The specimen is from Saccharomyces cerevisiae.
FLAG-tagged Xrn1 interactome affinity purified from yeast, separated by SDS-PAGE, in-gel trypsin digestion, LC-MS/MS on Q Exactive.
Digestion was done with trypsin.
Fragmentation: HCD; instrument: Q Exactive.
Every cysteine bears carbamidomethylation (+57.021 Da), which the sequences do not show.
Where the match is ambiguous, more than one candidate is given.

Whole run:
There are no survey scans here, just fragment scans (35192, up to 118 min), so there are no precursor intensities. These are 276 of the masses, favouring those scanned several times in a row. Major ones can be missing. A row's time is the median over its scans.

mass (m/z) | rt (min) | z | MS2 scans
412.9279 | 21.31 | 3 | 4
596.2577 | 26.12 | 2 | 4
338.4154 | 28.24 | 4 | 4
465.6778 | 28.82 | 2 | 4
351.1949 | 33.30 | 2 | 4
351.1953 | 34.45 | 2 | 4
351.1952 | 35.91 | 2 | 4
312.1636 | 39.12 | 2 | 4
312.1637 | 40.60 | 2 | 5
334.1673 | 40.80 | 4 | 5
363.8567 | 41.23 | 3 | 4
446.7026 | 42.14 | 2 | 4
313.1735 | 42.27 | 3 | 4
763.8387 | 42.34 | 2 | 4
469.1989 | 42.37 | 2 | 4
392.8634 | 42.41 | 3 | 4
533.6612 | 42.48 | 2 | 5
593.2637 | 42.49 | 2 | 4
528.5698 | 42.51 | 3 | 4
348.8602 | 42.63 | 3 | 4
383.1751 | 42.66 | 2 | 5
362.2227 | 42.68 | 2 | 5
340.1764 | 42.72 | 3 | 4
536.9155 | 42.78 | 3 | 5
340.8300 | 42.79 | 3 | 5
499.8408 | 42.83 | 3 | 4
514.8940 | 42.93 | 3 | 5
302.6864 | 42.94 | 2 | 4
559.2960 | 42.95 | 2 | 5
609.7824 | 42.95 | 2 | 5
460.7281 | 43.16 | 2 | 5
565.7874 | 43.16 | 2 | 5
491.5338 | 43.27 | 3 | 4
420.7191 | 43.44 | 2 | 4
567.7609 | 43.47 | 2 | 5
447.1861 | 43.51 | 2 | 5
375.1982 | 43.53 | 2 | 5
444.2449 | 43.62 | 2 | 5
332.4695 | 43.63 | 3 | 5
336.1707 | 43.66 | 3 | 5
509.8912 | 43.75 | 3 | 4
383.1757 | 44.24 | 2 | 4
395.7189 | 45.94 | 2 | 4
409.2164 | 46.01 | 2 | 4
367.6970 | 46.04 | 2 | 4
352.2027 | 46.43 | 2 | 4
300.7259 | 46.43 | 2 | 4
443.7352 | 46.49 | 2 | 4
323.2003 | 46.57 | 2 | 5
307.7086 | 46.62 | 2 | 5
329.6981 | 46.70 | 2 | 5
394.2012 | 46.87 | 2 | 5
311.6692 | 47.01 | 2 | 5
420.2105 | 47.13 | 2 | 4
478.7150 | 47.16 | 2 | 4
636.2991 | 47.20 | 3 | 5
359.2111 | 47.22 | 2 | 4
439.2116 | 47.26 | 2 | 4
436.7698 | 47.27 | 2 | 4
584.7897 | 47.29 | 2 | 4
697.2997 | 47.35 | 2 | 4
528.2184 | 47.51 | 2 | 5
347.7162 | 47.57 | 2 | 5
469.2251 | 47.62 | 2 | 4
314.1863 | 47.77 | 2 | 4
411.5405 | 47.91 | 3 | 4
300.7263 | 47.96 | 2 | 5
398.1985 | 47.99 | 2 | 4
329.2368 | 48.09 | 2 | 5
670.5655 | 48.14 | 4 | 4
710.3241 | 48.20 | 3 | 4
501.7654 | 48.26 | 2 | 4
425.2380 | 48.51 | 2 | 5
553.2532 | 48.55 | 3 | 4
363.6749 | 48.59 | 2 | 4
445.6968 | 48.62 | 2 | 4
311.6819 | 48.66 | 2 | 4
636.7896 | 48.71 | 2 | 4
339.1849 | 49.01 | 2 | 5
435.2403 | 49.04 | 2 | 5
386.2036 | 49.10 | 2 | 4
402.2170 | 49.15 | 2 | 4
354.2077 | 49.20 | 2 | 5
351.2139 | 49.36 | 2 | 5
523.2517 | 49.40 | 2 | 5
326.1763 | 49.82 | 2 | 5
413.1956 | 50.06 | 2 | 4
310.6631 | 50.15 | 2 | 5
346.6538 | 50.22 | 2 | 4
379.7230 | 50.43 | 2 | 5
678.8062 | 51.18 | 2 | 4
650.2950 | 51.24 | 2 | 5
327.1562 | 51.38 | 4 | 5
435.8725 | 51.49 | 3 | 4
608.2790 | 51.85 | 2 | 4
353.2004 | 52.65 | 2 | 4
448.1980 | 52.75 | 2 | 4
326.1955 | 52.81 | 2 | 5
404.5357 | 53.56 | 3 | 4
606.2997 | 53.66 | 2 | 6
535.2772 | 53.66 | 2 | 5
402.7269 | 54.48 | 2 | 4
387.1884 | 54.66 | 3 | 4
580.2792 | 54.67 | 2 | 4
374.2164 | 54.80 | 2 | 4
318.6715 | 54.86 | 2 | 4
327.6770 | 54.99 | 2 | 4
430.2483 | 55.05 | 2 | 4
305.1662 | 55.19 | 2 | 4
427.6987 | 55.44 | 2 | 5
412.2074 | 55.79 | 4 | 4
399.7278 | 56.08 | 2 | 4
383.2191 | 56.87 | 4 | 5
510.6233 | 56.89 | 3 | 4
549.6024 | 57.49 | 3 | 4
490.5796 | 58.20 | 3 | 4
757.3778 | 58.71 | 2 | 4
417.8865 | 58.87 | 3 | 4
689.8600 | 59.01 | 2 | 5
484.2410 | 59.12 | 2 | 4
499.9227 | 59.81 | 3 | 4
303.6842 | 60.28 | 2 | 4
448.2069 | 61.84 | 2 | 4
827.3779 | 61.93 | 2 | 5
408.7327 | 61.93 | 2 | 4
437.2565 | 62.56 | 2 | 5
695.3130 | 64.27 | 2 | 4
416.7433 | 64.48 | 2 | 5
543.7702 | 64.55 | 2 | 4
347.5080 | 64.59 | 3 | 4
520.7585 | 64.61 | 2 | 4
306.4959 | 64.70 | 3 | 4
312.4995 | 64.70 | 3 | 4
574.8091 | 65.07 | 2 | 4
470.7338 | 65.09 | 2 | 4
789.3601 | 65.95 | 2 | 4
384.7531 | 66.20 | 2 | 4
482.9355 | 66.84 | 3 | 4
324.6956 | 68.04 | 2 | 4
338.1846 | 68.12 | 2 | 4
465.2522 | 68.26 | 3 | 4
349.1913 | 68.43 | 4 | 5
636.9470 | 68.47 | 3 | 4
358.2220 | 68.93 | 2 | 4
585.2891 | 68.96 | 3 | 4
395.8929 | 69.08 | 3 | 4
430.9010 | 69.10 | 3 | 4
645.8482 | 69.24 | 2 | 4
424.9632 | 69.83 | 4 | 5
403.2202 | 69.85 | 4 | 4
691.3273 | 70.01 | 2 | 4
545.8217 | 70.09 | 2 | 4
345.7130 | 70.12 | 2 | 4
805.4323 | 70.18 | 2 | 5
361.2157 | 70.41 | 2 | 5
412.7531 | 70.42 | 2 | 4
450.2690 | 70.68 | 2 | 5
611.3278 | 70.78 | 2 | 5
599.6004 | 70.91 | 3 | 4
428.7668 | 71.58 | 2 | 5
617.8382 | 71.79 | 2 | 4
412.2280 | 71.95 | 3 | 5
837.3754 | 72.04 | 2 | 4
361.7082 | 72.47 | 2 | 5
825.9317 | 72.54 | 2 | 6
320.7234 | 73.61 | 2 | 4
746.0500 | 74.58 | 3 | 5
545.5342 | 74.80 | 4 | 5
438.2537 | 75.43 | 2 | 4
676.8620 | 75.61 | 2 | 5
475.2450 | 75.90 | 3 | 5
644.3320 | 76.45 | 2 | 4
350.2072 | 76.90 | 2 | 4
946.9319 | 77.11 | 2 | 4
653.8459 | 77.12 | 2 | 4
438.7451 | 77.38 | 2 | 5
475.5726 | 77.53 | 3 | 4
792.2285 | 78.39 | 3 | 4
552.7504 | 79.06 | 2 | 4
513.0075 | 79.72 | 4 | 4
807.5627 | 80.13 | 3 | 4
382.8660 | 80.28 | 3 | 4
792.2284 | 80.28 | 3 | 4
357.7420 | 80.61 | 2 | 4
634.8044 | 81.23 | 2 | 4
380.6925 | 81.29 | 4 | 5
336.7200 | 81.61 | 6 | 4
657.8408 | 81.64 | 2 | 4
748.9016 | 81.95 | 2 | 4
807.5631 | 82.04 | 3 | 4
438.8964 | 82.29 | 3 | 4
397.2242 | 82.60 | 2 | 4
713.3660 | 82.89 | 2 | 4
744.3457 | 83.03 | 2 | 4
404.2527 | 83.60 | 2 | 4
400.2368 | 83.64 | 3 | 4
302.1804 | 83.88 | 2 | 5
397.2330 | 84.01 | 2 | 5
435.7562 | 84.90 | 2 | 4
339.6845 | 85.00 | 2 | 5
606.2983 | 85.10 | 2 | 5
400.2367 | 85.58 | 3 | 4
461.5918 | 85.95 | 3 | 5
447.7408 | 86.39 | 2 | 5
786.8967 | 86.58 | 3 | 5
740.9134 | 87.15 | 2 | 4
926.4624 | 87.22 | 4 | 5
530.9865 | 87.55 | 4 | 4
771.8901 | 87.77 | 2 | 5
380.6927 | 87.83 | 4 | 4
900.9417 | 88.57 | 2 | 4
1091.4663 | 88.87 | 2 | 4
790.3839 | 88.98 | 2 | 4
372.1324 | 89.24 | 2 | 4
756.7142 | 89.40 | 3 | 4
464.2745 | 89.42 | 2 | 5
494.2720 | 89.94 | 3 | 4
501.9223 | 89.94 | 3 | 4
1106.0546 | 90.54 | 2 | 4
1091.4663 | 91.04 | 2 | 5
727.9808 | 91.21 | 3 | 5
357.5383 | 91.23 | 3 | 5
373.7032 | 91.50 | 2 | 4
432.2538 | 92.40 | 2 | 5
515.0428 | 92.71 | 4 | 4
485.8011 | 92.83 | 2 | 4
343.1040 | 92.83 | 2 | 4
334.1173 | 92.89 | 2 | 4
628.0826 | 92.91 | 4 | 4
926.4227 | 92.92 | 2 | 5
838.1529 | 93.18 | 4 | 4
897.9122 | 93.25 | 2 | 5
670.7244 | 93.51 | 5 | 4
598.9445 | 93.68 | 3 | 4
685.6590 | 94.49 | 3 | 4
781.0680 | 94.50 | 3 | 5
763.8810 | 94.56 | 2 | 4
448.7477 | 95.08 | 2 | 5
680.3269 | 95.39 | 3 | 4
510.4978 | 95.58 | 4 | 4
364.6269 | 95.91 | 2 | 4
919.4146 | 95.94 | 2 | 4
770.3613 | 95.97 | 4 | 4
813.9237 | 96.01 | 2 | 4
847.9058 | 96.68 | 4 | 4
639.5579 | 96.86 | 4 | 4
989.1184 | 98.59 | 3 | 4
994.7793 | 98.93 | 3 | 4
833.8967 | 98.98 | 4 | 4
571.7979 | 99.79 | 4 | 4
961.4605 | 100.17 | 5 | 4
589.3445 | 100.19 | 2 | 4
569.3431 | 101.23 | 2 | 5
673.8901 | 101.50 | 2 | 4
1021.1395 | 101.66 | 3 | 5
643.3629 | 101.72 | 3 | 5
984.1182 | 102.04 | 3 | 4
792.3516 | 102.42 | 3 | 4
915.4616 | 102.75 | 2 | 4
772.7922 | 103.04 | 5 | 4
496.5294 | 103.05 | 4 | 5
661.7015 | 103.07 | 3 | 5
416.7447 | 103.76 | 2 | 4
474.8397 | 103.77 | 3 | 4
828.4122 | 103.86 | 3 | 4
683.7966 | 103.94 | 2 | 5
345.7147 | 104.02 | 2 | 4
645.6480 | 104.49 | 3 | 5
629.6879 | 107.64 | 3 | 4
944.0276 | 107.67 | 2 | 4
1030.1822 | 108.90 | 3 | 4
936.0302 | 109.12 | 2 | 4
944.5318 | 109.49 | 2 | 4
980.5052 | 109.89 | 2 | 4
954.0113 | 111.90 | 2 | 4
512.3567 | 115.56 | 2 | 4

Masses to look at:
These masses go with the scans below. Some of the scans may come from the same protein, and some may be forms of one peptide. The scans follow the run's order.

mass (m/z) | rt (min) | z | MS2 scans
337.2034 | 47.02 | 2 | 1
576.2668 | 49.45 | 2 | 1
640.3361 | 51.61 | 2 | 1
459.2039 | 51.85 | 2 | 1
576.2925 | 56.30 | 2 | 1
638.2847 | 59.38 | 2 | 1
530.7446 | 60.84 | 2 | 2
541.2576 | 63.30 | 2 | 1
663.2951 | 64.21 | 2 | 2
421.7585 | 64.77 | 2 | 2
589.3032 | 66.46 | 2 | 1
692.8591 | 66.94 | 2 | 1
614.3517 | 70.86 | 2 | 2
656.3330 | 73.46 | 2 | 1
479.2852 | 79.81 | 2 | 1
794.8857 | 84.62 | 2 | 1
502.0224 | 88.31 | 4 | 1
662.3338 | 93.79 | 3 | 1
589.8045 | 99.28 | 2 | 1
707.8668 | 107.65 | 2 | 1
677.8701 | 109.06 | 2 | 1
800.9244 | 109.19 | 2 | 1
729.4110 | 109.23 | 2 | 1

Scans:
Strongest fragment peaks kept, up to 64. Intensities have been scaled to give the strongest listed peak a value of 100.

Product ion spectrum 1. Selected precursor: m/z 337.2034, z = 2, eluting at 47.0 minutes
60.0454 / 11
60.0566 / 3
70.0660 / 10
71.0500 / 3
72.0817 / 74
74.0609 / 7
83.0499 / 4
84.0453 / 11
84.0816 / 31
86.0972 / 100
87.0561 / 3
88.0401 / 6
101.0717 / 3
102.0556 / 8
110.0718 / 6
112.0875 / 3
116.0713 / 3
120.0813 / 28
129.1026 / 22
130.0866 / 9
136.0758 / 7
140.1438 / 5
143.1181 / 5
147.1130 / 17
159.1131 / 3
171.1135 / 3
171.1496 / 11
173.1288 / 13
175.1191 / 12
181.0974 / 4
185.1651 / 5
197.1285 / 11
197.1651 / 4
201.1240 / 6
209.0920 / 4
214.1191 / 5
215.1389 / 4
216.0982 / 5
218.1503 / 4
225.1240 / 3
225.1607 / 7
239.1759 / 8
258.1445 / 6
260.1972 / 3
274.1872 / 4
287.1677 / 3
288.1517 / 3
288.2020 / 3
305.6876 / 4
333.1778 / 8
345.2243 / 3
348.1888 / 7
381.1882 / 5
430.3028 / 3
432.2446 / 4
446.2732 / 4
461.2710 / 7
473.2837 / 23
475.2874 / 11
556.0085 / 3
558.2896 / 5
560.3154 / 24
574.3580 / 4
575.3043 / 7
Assignment: LSGAAVR
Confidence: 98%
Alternatives: none in contention
Explained peaks: {"60.0454": "Imm-S", "72.0817": "Imm-V", "86.0972": "Imm-L/I", "112.0875": "Imm-R-NH3", "143.1181": "internal AV-CO", "171.1135": "internal AV", "173.1288": "a2", "175.1191": "y1", "201.1240": "b2", "216.0982": "internal SGA", "258.1445": "b3", "274.1872": "y2", "345.2243": "y3", "473.2837": "y5", "560.3154": "y6"}

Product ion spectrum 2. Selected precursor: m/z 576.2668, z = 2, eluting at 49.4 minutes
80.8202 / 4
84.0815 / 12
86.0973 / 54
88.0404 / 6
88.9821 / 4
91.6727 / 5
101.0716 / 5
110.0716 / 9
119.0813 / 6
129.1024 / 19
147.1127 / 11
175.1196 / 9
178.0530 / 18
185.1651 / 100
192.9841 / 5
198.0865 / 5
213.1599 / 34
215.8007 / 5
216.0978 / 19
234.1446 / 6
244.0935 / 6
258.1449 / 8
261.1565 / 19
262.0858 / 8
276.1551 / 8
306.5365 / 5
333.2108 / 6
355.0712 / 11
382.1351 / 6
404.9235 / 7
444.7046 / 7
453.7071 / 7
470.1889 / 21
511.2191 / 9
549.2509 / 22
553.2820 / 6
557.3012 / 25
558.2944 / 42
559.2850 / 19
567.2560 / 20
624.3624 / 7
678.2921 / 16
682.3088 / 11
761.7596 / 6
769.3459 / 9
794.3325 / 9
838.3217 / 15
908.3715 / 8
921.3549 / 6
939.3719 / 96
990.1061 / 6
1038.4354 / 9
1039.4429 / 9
Assignment: LVTCEGSEEK
Confidence: 99%
Alternatives: none in contention
Explained peaks: {"84.0815": "Imm-K-NH3", "86.0973": "Imm-L/I", "129.1024": "y1-H2O", "147.1127": "y1", "185.1651": "a2", "213.1599": "b2", "258.1449": "y2-H2O", "262.0858": "internal TC", "276.1551": "y2", "470.1889": "y8²⁺", "549.2509": "y5", "567.2560": "p-H2O²⁺", "678.2921": "y6", "838.3217": "y7", "921.3549": "y8-H2O", "939.3719": "y8", "1038.4354": "y9", "1039.4429": "y9+i"}

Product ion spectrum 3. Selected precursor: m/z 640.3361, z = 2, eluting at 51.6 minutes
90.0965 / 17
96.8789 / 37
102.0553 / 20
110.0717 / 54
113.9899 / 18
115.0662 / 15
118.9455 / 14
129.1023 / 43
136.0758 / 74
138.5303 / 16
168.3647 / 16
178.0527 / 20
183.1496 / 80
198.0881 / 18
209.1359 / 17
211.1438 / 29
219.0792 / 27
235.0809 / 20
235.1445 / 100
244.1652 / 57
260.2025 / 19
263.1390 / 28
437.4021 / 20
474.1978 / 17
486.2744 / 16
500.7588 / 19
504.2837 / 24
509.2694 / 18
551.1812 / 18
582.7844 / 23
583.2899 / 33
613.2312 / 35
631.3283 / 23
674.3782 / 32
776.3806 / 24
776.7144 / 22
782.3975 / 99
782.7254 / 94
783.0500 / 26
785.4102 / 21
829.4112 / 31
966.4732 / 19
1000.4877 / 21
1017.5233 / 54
Assignment: YVNTQGIDNKK
Confidence: 90%
Alternatives: none in contention
Explained peaks: {"129.1023": "y1-H2O", "136.0758": "Imm-Y", "235.1445": "a2", "263.1390": "b2", "486.2744": "y4-H2O", "500.7588": "y9-NH3²⁺", "504.2837": "y4", "509.2694": "y9²⁺", "631.3283": "p-H2O²⁺", "674.3782": "y6", "776.3806": "b7", "785.4102": "y7-NH3", "1000.4877": "y9-NH3", "1017.5233": "y9"}

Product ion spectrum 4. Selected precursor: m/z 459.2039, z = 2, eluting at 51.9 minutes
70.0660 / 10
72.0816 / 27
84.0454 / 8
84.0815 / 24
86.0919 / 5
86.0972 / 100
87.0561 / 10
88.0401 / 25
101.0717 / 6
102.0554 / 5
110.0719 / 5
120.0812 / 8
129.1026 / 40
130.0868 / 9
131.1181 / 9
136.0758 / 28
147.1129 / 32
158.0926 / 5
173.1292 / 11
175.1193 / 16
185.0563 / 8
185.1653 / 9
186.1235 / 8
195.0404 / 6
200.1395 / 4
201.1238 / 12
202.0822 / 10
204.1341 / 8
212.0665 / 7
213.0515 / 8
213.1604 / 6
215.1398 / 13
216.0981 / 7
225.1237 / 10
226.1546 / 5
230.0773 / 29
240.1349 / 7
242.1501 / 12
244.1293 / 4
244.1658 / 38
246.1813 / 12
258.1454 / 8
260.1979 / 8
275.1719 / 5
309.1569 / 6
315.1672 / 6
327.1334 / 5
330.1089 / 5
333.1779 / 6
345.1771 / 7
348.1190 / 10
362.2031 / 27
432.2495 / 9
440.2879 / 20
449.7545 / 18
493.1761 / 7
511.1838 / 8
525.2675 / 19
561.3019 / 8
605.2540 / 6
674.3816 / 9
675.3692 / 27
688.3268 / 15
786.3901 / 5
Assignment: DNYYSQK
Confidence: 99%
Alternatives: none in contention
Explained peaks: {"84.0454": "Imm-Q-NH3", "84.0815": "Imm-K-NH3", "87.0561": "Imm-N", "88.0401": "a1", "101.0717": "Imm-Q", "129.1026": "y1-H2O", "130.0868": "y1-NH3", "136.0758": "Imm-Y", "147.1129": "y1", "202.0822": "a2", "212.0665": "b2-H2O", "213.0515": "b2-NH3", "230.0773": "b2", "258.1454": "y2-NH3", "275.1719": "y2", "345.1771": "y3-NH3", "362.2031": "y3", "525.2675": "y4", "688.3268": "y5"}

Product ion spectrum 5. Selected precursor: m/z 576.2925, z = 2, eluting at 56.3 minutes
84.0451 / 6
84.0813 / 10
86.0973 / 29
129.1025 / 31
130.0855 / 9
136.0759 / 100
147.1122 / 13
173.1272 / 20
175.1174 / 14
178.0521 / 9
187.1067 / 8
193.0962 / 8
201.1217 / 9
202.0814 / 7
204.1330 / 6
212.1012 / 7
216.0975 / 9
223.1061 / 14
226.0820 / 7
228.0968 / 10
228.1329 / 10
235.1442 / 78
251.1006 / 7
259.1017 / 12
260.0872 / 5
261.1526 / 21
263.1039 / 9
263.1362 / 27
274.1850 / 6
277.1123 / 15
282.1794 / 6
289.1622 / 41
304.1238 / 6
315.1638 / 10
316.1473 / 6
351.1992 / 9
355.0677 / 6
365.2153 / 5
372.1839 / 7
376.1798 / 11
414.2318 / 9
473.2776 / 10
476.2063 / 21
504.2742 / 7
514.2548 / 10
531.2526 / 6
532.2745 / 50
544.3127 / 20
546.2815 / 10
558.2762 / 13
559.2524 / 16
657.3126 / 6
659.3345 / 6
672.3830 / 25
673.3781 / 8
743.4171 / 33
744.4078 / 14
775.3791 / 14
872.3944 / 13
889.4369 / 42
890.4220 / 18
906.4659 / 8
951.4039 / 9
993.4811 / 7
Against scan 3, the neutral mass is about 128.09 Da lighter. The peaks in common include scan 3's b2. Moved by the same mass: scan 3's y6 to 546.2815 (y5 here), y9 to 889.4369 (y8 here).
Assignment: YVNTQGIDNK
Confidence: 90%
Alternatives: none in contention
Explained peaks: {"84.0813": "Imm-K-NH3", "86.0973": "Imm-L/I", "129.1025": "y1-H2O", "130.0855": "y1-NH3", "136.0759": "Imm-Y", "147.1122": "y1", "235.1442": "a2", "261.1526": "y2", "263.1362": "b2", "315.1638": "internal VNT", "376.1798": "y3", "546.2815": "y5", "657.3126": "y6-NH3", "775.3791": "y7", "872.3944": "y8-NH3", "889.4369": "y8"}

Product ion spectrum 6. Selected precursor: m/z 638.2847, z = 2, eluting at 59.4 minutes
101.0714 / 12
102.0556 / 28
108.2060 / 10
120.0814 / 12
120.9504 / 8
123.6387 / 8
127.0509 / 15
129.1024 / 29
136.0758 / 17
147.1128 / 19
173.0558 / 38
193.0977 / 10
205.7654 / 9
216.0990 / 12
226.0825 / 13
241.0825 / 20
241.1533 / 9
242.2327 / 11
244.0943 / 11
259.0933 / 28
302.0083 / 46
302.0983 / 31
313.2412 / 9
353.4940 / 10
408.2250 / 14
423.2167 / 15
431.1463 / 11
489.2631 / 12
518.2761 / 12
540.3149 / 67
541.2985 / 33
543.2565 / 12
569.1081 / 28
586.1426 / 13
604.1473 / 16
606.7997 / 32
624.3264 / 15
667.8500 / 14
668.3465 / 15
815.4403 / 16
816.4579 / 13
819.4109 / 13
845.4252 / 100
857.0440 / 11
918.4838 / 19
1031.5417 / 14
Assignment: GDEEPTEEEIK
Confidence: 99%
Alternatives: none in contention
Explained peaks: {"102.0556": "Imm-E", "129.1024": "y1-H2O", "147.1128": "y1", "173.0558": "b2", "302.0983": "b3", "423.2167": "y7²⁺", "543.2565": "y9-H2O²⁺", "845.4252": "y7"}

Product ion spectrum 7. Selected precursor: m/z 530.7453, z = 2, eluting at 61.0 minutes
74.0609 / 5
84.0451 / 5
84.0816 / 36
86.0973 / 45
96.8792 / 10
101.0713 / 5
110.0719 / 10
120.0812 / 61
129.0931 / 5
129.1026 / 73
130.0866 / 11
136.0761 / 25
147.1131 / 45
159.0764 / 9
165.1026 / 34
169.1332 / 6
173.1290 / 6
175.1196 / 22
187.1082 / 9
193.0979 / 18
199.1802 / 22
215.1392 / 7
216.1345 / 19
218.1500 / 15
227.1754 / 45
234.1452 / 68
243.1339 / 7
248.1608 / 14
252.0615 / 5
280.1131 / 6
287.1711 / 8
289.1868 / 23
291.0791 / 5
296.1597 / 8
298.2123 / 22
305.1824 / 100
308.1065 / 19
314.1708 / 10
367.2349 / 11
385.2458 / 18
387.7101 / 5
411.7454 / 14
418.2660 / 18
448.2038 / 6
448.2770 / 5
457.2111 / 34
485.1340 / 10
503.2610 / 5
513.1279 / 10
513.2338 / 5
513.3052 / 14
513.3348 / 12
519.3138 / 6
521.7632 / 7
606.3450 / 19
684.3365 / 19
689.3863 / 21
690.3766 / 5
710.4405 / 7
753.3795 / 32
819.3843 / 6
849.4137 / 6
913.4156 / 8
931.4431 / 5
Assignment: FCM(+15.99)SASLTK
Confidence: 99%
Alternatives: none in contention
Explained peaks: {"74.0609": "Imm-T", "84.0816": "Imm-K-NH3", "86.0973": "Imm-L/I", "120.0812": "Imm-F", "129.1026": "y1-H2O", "130.0866": "y1-NH3", "147.1131": "y1", "248.1608": "y2", "280.1131": "a2", "308.1065": "b2", "448.2038": "y8-H2O²⁺", "448.2770": "y4", "457.2111": "y8²⁺", "519.3138": "y5", "606.3450": "y6", "689.3863": "y7-CH4SO", "753.3795": "y7", "849.4137": "y8-CH4SO", "913.4156": "y8"}

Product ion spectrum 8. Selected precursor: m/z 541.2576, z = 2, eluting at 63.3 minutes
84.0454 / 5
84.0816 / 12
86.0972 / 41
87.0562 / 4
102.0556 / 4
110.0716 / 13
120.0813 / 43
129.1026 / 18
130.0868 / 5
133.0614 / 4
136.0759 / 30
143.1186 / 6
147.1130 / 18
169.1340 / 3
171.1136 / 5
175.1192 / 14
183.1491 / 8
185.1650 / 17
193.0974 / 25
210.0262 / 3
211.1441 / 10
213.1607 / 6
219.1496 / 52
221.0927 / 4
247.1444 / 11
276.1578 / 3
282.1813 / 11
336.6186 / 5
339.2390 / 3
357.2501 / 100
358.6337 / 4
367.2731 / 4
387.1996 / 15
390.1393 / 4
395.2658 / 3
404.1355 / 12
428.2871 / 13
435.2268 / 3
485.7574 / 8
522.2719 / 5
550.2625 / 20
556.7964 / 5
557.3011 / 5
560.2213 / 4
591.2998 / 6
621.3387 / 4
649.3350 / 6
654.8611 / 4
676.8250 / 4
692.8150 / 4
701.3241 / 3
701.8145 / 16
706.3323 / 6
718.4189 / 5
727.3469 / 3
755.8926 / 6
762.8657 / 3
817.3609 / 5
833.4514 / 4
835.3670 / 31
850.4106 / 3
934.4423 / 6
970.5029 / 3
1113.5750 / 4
Assignment: FVEDSDIEK
Confidence: 99%
Alternatives: none in contention
Explained peaks: {"84.0454": "Imm-E-H2O", "84.0816": "Imm-K-NH3", "86.0972": "Imm-L/I", "102.0556": "Imm-E", "120.0813": "Imm-F", "129.1026": "y1-H2O", "130.0868": "y1-NH3", "147.1130": "y1", "219.1496": "a2", "247.1444": "b2", "276.1578": "y2", "591.2998": "y5", "706.3323": "y6", "817.3609": "y7-H2O", "835.3670": "y7", "934.4423": "y8"}

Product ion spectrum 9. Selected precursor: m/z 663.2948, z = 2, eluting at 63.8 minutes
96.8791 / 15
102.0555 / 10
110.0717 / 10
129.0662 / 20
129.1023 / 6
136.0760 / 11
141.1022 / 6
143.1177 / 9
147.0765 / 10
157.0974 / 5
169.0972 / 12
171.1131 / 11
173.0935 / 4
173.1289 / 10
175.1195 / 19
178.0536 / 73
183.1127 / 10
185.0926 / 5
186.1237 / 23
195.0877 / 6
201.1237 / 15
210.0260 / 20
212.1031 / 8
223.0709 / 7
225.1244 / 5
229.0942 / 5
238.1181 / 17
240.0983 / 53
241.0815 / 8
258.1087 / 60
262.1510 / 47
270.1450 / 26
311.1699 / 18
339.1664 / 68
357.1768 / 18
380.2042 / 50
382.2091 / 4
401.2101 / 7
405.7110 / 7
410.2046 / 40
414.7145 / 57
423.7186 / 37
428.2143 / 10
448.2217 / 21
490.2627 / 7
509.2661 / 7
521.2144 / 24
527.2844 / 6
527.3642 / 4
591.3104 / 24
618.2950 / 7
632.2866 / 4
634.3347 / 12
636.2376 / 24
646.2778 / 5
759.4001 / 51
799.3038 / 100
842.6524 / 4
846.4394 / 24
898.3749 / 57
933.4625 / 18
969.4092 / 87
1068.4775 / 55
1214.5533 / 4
Assignment: EQVAVYDCGER
Confidence: 99%
Alternatives: none in contention
Explained peaks: {"102.0555": "a1", "136.0760": "Imm-Y", "143.1177": "internal VA-CO", "171.1131": "internal VA", "175.1195": "y1", "240.0983": "b2-H2O", "241.0815": "b2-NH3", "258.1087": "b2", "339.1664": "b3-H2O", "357.1768": "b3", "410.2046": "b4-H2O", "428.2143": "b4", "521.2144": "y4", "527.2844": "b5", "636.2376": "y5", "799.3038": "y6", "898.3749": "y7", "969.4092": "y8", "1068.4775": "y9"}

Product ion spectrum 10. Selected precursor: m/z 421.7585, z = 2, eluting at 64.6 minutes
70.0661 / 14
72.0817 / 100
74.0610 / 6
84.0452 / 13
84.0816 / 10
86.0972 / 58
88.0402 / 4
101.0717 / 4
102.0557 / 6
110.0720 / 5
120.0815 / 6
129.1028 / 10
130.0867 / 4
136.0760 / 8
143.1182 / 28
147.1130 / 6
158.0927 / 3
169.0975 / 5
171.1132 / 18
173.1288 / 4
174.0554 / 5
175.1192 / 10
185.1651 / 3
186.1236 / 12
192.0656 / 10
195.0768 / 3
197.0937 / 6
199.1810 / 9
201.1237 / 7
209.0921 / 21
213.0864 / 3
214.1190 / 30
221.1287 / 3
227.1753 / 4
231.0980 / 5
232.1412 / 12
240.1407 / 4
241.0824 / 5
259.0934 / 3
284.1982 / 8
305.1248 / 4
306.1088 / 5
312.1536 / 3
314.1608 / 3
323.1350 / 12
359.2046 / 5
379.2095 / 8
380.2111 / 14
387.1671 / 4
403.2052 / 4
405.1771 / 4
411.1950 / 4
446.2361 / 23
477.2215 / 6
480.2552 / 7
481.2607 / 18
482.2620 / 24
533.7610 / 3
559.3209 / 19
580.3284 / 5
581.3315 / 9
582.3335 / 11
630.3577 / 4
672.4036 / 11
Assignment: AVILSPSR
Confidence: 99%
Alternatives: none in contention
Explained peaks: {"70.0661": "Imm-P", "72.0817": "Imm-V", "86.0972": "Imm-L/I", "143.1182": "a2", "158.0927": "y1-NH3", "171.1132": "b2", "173.1288": "internal LS-CO", "175.1192": "y1", "199.1810": "internal IL-CO", "201.1237": "internal LS", "227.1753": "internal IL", "284.1982": "b3", "359.2046": "y3", "446.2361": "y4", "559.3209": "y5", "672.4036": "y6"}

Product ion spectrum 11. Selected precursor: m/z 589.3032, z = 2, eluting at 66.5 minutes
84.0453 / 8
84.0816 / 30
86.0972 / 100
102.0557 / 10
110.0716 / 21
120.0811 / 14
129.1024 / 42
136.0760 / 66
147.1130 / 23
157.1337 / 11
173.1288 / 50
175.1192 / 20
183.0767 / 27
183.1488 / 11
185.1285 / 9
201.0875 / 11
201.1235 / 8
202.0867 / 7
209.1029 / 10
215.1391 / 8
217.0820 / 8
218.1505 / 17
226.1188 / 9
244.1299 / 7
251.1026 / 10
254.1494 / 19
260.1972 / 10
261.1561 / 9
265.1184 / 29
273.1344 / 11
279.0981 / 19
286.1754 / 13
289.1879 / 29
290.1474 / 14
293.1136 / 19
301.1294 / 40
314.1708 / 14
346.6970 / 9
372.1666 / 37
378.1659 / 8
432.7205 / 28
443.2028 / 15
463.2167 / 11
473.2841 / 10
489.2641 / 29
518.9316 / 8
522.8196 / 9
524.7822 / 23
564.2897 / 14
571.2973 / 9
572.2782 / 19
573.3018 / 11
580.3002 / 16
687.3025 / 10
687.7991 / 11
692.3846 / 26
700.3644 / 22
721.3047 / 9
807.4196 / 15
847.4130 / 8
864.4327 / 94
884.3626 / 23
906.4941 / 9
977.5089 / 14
Assignment: (+42.01)-SAIGDKNQFR
Confidence: 99%
Alternatives: none in contention
Explained peaks: {"84.0453": "Imm-Q-NH3", "84.0816": "Imm-K-NH3", "86.0972": "Imm-L/I", "102.0557": "a1", "120.0811": "Imm-F", "175.1192": "y1", "183.0767": "b2-H2O", "201.0875": "b2", "286.1754": "a3", "314.1708": "b3", "346.6970": "y5²⁺", "432.7205": "y7²⁺", "489.2641": "y8²⁺", "524.7822": "y9²⁺", "564.2897": "y4", "580.3002": "p-H2O²⁺", "692.3846": "y5", "807.4196": "y6", "847.4130": "y7-NH3", "864.4327": "y7", "977.5089": "y8"}

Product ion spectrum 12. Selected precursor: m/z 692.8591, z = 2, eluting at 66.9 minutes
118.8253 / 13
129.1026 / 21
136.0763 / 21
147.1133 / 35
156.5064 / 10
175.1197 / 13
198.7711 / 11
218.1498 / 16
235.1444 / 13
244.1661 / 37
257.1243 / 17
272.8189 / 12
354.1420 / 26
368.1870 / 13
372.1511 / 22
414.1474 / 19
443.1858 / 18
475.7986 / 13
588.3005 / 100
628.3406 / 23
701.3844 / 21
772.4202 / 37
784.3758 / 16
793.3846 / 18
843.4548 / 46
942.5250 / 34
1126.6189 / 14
Assignment: ADAGGAVAAIPENTK
Confidence: 99%
Alternatives: none in contention
Explained peaks: {"129.1026": "y1-H2O", "147.1133": "y1", "257.1243": "internal AGGA", "354.1420": "b5-H2O", "372.1511": "b5", "443.1858": "b6", "588.3005": "y5", "701.3844": "y6", "772.4202": "y7", "843.4548": "y8", "942.5250": "y9"}

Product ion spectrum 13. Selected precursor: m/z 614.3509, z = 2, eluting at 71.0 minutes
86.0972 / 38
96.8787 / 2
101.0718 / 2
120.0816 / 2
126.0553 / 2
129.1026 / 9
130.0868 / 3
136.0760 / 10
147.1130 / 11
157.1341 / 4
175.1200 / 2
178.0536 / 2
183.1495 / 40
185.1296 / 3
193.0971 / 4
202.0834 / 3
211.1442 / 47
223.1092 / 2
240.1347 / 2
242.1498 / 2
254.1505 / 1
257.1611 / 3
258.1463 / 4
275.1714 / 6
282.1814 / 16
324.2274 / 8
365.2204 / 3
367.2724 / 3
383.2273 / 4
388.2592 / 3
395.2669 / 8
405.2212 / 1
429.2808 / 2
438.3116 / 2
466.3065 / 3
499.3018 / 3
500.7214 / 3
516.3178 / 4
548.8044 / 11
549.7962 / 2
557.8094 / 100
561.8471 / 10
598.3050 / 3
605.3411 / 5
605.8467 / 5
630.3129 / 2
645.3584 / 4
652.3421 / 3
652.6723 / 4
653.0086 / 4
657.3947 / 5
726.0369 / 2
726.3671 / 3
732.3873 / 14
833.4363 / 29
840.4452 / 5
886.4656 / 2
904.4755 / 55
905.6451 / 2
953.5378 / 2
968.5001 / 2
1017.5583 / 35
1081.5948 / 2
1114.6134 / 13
Assignment: IPLATSEQLQK
Confidence: 99%
Alternatives: none in contention
Explained peaks: {"86.0972": "Imm-L/I", "101.0718": "Imm-Q", "129.1026": "y1-H2O", "130.0868": "y1-NH3", "147.1130": "y1", "157.1341": "internal LA-CO", "183.1495": "a2", "185.1296": "internal LA", "211.1442": "b2", "242.1498": "internal QL", "257.1611": "y2-H2O", "258.1463": "y2-NH3", "275.1714": "y2", "282.1814": "internal PLA", "324.2274": "b3", "367.2724": "a4", "383.2273": "internal PLAT", "388.2592": "y3", "395.2669": "b4", "516.3178": "y4", "548.8044": "y10-H2O²⁺", "557.8094": "y10²⁺", "605.3411": "p-H2O²⁺", "605.8467": "p-H2O²⁺+i", "645.3584": "y5", "732.3873": "y6", "833.4363": "y7", "840.4452": "b8", "886.4656": "y8-H2O", "904.4755": "y8", "953.5378": "b9", "1017.5583": "y9", "1081.5948": "b10", "1114.6134": "y10"}

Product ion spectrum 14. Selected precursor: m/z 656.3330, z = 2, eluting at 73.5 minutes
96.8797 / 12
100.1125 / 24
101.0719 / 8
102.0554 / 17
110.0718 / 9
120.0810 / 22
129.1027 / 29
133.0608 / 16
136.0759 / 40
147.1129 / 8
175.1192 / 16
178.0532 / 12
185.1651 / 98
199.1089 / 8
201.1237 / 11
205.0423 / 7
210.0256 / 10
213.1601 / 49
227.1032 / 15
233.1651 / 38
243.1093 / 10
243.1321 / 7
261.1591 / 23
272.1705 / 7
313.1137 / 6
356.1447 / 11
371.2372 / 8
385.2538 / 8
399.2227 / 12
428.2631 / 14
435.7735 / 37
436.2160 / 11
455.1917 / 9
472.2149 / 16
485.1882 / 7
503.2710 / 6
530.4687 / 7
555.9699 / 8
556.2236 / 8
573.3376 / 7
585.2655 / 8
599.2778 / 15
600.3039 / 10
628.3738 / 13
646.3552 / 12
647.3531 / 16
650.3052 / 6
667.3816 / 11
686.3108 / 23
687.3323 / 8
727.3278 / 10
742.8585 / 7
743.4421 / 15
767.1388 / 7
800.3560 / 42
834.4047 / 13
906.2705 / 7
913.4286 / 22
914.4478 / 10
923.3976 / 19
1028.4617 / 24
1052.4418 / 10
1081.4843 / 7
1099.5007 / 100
Assignment: LVADLNSYSSSR
Confidence: 99%
Alternatives: none in contention
Explained peaks: {"136.0759": "Imm-Y", "175.1192": "y1", "185.1651": "a2", "213.1601": "b2", "399.2227": "b4", "436.2160": "y4", "599.2778": "y5", "686.3108": "y6", "800.3560": "y7", "913.4286": "y8", "1028.4617": "y9", "1081.4843": "y10-H2O", "1099.5007": "y10"}

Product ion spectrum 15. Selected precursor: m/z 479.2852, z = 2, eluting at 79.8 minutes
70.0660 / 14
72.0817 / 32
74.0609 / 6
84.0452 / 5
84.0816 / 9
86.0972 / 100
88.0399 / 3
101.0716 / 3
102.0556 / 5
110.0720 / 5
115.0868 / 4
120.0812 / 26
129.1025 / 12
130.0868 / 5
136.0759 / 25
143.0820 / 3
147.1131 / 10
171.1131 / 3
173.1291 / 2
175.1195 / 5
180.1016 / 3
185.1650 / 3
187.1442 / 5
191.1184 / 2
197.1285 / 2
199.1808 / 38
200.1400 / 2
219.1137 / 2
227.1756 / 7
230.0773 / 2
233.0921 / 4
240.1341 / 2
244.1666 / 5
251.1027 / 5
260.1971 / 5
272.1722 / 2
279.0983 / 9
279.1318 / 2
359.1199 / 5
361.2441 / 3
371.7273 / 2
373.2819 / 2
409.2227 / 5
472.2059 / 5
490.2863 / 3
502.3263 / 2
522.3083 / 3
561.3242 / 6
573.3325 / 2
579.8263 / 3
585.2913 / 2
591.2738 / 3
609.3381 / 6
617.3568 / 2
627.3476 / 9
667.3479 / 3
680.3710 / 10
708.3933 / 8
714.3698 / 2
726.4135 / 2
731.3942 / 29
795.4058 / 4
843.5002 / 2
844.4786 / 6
Assignment: LINDELLK
Confidence: 99%
Alternatives: none in contention
Explained peaks: {"84.0452": "Imm-E-H2O", "84.0816": "Imm-K-NH3", "86.0972": "Imm-L/I", "88.0399": "Imm-D", "102.0556": "Imm-E", "129.1025": "y1-H2O", "130.0868": "y1-NH3", "147.1131": "y1", "199.1808": "a2", "227.1756": "b2", "230.0773": "internal ND", "260.1971": "y2", "359.1199": "internal NDE", "373.2819": "y3", "472.2059": "internal INDE", "502.3263": "y4", "585.2913": "b5", "617.3568": "y5", "714.3698": "y6-NH3", "731.3942": "y6", "844.4786": "y7"}

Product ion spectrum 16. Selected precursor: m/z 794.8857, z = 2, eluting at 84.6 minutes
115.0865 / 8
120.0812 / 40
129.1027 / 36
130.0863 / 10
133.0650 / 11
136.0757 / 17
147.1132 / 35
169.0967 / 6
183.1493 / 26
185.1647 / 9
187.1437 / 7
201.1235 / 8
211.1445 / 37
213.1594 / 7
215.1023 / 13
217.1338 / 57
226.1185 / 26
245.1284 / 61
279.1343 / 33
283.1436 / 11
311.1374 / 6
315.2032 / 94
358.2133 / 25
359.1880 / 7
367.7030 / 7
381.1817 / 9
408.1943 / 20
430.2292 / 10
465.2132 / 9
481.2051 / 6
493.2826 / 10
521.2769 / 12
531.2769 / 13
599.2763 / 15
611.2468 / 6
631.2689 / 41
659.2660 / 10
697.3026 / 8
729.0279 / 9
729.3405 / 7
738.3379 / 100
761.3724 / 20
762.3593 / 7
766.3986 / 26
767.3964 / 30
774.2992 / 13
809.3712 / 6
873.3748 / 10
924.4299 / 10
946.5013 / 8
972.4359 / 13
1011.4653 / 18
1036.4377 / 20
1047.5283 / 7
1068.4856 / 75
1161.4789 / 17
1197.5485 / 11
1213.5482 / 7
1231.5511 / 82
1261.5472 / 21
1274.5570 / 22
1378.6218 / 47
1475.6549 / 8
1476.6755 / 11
Assignment: IPFYGSYTETDPAK
Confidence: 90%
Alternatives: none in contention
Explained peaks: {"120.0812": "Imm-F", "129.1027": "y1-H2O", "130.0863": "y1-NH3", "136.0757": "Imm-Y", "147.1132": "y1", "169.0967": "internal PA", "183.1493": "a2", "201.1235": "y2-NH3", "211.1445": "b2", "217.1338": "internal PF-CO", "245.1284": "internal PF", "283.1436": "internal FY-CO", "311.1374": "internal FY", "315.2032": "y3", "358.2133": "b3", "408.1943": "internal PFY", "430.2292": "y4", "465.2132": "internal PFYG", "493.2826": "a4", "521.2769": "b4", "531.2769": "y5", "729.3405": "y13-H2O²⁺", "738.3379": "y13²⁺", "761.3724": "y7", "924.4299": "y8", "1011.4653": "y9", "1068.4856": "y10", "1213.5482": "y11-H2O", "1231.5511": "y11", "1274.5570": "b11", "1378.6218": "y12", "1475.6549": "y13"}

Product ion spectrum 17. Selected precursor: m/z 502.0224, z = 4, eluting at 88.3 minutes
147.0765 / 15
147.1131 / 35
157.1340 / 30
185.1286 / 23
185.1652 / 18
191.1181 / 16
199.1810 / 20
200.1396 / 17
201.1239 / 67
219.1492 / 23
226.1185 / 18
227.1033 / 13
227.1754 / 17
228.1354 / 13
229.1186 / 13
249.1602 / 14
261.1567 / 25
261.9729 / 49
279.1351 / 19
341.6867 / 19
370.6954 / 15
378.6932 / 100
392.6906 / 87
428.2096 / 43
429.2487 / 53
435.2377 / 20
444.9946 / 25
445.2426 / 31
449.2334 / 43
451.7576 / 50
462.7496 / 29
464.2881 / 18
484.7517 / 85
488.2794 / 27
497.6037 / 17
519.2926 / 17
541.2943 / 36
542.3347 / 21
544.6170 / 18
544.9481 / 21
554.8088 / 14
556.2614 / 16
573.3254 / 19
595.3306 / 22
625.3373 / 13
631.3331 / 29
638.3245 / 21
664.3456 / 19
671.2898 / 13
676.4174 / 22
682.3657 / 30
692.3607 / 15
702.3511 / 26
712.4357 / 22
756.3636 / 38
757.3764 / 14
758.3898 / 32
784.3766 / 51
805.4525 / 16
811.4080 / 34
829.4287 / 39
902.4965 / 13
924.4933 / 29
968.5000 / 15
Assignment: IDDRFHLAILEGHNINK
Confidence: 99%
Alternatives: none in contention
Explained peaks: {"147.1131": "y1", "157.1340": "internal LA-CO", "185.1286": "internal LA", "199.1810": "internal IL-CO", "200.1396": "internal NI-CO", "201.1239": "a2", "227.1754": "internal IL", "228.1354": "internal NI", "229.1186": "b2", "261.1567": "y2", "341.6867": "y6²⁺", "392.6906": "b6²⁺", "444.9946": "y15⁴⁺", "445.2426": "y15⁴⁺+i", "449.2334": "b7²⁺", "462.7496": "y8²⁺", "484.7517": "b8²⁺", "488.2794": "y4", "519.2926": "y9²⁺", "541.2943": "b9²⁺", "544.6170": "b14³⁺", "544.9481": "b14³⁺+i", "554.8088": "y10²⁺", "556.2614": "internal DRFH", "625.3373": "y5", "631.3331": "y16³⁺", "682.3657": "y6", "784.3766": "b6", "811.4080": "y7", "924.4933": "y8", "968.5000": "b8"}

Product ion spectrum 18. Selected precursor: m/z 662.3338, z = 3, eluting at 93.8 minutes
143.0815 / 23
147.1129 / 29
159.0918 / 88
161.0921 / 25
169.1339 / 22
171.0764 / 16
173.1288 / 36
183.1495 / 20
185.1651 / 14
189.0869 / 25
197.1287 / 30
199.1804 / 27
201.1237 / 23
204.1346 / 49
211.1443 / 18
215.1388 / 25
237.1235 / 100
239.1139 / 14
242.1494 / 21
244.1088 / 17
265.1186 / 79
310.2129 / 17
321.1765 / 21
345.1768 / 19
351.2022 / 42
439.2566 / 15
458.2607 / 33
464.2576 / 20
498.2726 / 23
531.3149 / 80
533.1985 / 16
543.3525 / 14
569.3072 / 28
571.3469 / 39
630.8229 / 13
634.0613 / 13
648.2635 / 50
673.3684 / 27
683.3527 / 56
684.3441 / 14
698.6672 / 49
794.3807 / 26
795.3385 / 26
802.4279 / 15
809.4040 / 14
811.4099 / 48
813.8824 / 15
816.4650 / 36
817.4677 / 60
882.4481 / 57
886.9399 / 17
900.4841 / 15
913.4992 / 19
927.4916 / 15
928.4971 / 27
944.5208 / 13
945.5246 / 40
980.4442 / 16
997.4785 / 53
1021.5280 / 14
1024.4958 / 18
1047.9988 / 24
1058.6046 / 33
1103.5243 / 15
Assignment: SKEIISSGWDAQNAFFGK
Confidence: 99%
Alternatives: none in contention
Explained peaks: {"147.1129": "y1", "159.0918": "Imm-W", "204.1346": "y2", "321.1765": "b6-NH3²⁺", "345.1768": "b3", "351.2022": "y3", "458.2607": "b4", "498.2726": "y4", "543.3525": "a5", "569.3072": "y5", "571.3469": "b5", "683.3527": "y6", "794.3807": "y7-NH3", "802.4279": "b8", "811.4099": "y7", "882.4481": "y8", "980.4442": "y9-NH3", "997.4785": "y9", "1103.5243": "b10"}

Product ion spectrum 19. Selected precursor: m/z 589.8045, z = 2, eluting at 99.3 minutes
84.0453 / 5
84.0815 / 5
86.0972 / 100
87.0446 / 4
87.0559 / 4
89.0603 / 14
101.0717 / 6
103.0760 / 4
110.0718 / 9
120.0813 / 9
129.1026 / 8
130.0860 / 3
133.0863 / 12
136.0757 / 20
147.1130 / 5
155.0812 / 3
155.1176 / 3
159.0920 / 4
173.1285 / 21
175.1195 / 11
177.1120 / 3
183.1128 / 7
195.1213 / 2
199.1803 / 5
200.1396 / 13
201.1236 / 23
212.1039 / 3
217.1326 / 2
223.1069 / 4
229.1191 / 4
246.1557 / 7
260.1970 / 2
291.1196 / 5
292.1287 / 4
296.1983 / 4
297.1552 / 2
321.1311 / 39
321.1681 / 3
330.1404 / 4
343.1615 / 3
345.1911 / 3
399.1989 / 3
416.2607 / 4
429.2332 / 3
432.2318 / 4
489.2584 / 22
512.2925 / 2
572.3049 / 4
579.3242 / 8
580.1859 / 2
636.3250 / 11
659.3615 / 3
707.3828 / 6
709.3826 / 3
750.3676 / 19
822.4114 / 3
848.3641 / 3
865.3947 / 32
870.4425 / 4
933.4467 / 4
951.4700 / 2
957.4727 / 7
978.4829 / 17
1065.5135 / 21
Assignment: LSLDNFGWAR
Confidence: 99%
Alternatives: none in contention
Explained peaks: {"86.0972": "Imm-L/I", "87.0559": "Imm-N", "120.0813": "Imm-F", "159.0920": "Imm-W", "173.1285": "a2", "175.1195": "y1", "183.1128": "b2-H2O", "201.1236": "b2", "229.1191": "internal LD", "246.1557": "y2", "296.1983": "b3-H2O", "343.1615": "internal LDN", "429.2332": "b4", "432.2318": "y3", "489.2584": "y4", "636.3250": "y5", "750.3676": "y6", "848.3641": "y7-NH3", "865.3947": "y7", "933.4467": "b8", "978.4829": "y8", "1065.5135": "y9"}

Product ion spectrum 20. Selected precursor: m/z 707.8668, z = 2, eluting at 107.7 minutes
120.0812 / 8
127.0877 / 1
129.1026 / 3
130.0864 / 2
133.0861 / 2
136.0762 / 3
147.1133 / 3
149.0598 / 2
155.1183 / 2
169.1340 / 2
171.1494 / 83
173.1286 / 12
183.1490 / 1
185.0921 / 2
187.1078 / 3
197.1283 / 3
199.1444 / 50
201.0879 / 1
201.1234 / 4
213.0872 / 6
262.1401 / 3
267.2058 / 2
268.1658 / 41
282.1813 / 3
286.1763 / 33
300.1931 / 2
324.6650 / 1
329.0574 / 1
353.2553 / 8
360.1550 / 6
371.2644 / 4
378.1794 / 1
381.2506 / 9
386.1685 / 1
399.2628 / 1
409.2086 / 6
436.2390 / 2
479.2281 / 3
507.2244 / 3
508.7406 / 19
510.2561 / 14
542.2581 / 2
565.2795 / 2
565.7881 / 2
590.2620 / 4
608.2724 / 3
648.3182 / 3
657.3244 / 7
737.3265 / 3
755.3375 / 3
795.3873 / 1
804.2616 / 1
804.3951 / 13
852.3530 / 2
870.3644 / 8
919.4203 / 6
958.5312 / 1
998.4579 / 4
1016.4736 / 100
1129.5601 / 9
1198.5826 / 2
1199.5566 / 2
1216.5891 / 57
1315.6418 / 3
Assignment: VVSLPDFFTFDK
Confidence: 99%
Alternatives: none in contention
Explained peaks: {"120.0812": "Imm-F", "129.1026": "y1-H2O", "130.0864": "y1-NH3", "147.1133": "y1", "171.1494": "a2", "173.1286": "internal SL-CO", "185.0921": "internal PD-CO", "187.1078": "internal VS", "199.1444": "b2", "201.1234": "internal SL", "213.0872": "internal PD", "262.1401": "y2", "268.1658": "b3-H2O", "282.1813": "internal VSL-H2O", "286.1763": "b3", "300.1931": "internal VSL", "360.1550": "internal PDF", "371.2644": "a4", "381.2506": "b4-H2O", "399.2628": "b4", "409.2086": "y3", "507.2244": "internal PDFF", "508.7406": "y8²⁺", "510.2561": "y4", "565.2795": "y9²⁺", "608.2724": "internal PDFFT", "657.3244": "y5", "755.3375": "internal PDFFTF", "804.3951": "y6", "919.4203": "y7", "998.4579": "y8-H2O", "1016.4736": "y8", "1129.5601": "y9", "1198.5826": "y10-H2O", "1199.5566": "y10-NH3", "1216.5891": "y10"}

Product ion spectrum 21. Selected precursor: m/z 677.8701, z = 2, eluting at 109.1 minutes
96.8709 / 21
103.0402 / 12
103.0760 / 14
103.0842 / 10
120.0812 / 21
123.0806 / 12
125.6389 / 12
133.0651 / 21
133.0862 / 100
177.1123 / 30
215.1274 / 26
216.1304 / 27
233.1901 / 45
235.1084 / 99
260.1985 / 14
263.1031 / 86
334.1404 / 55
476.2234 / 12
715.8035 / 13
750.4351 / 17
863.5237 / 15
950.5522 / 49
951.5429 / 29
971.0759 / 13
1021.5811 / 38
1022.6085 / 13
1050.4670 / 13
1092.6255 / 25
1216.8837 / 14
Assignment: DFAASLLDYVLK
Confidence: 99%
Alternatives: none in contention
Explained peaks: {"120.0812": "Imm-F", "235.1084": "a2", "260.1985": "y2", "263.1031": "b2", "334.1404": "b3", "750.4351": "y6", "863.5237": "y7", "950.5522": "y8", "1021.5811": "y9", "1092.6255": "y10"}

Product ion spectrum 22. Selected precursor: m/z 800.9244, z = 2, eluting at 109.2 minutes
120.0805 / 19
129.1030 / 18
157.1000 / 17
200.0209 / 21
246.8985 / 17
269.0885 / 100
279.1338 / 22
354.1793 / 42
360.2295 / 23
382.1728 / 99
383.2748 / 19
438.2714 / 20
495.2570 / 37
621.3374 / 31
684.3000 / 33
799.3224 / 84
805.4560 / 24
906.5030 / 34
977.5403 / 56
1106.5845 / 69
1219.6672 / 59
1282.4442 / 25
Assignment: N(-17.03)NGLIEATAIEAVFR
Confidence: 35%
Alternatives: NN(-17.03)GLIEATAIEAVFR (35%)
Explained peaks under the best match: {"120.0805": "Imm-F", "269.0885": "b3", "354.1793": "a4", "382.1728": "b4", "495.2570": "b5", "621.3374": "y5", "805.4560": "y7", "906.5030": "y8", "977.5403": "y9", "1106.5845": "y10", "1219.6672": "y11"}

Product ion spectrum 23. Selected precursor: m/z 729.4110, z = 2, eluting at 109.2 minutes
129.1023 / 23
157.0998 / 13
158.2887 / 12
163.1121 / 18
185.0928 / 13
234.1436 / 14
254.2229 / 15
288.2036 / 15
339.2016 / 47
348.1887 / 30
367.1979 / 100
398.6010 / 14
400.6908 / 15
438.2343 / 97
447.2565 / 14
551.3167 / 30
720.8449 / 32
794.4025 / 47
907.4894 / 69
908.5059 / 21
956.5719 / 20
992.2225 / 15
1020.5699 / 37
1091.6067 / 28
Assignment: (-17.03)-QAAIALLTM(+15.99)VVNSK
Confidence: 90%
Alternatives: none in contention
Explained peaks: {"129.1023": "y1-H2O", "234.1436": "y2", "339.2016": "a4", "348.1887": "y3", "367.1979": "b4", "438.2343": "b5", "447.2565": "y4", "551.3167": "b6", "794.4025": "y7", "907.4894": "y8", "956.5719": "y9-CH4SO", "1020.5699": "y9", "1091.6067": "y10"}

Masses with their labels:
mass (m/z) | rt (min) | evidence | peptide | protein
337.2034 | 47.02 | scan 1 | LSGAAVR | LCB2
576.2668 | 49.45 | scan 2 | LVTCEGSEEK | SRP54
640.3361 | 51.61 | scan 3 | YVNTQGIDNKK | DBP10
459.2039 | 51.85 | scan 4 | DNYYSQK | DBP10
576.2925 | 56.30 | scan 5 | YVNTQGIDNK | DBP10
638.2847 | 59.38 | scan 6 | GDEEPTEEEIK | GEA2
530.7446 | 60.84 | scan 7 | FCM(+15.99)SASLTK | LCB2
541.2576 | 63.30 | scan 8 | FVEDSDIEK | GEA2
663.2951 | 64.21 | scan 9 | EQVAVYDCGER | MAK11
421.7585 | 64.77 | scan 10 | AVILSPSR | DBP10
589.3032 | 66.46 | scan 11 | (+42.01)-SAIGDKNQFR | MAK11
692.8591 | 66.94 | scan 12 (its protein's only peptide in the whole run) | ADAGGAVAAIPENTK | AVO1 (rests on one peptide)
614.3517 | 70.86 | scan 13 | IPLATSEQLQK | DBP10
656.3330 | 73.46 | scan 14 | LVADLNSYSSSR | UTP20
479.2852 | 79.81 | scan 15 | LINDELLK | GEA2
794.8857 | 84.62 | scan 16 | IPFYGSYTETDPAK | SRP54
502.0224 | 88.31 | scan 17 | IDDRFHLAILEGHNINK | MES1
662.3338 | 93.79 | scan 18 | SKEIISSGWDAQNAFFGK | DBP10
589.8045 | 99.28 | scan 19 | LSLDNFGWAR | MKT1
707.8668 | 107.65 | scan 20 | VVSLPDFFTFDK | TKL1
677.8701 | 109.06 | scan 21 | DFAASLLDYVLK | TAF6
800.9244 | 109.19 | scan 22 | N(-17.03)NGLIEATAIEAVFR (only a guess) | STO1, if the peptide is right
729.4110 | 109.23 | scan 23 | (-17.03)-QAAIALLTM(+15.99)VVNSK | STO1

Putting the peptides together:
- Scans 1 and 7: 2 peptides of Serine palmitoyltransferase 2 (LCB2, P40970). These scans cover residues 259-265 and 497-505 of its 561 residues.
- Scans 2 and 16: 2 peptides of Signal recognition particle subunit SRP54 (SRP54, P20424). These scans cover residues 91-100 and 165-178 of its 541 residues.
- Scans 3, 4, 5, 10, 13 and 18: 6 peptides of ATP-dependent RNA helicase DBP10 (DBP10, Q12389). These scans cover residues 210-217, 378-388, 649-666, 845-855 and 934-940 of its 995 residues.
- Scans 6, 8 and 15: 3 peptides of ARF guanine-nucleotide exchange factor 2 (GEA2, P39993). These scans cover residues 1004-1014, 1133-1140 and 1391-1399 of its 1459 residues.
- Scans 9 and 11: 2 peptides of Protein MAK11 (MAK11, P20484). These scans cover residues 2-11 and 335-345 of its 414 residues.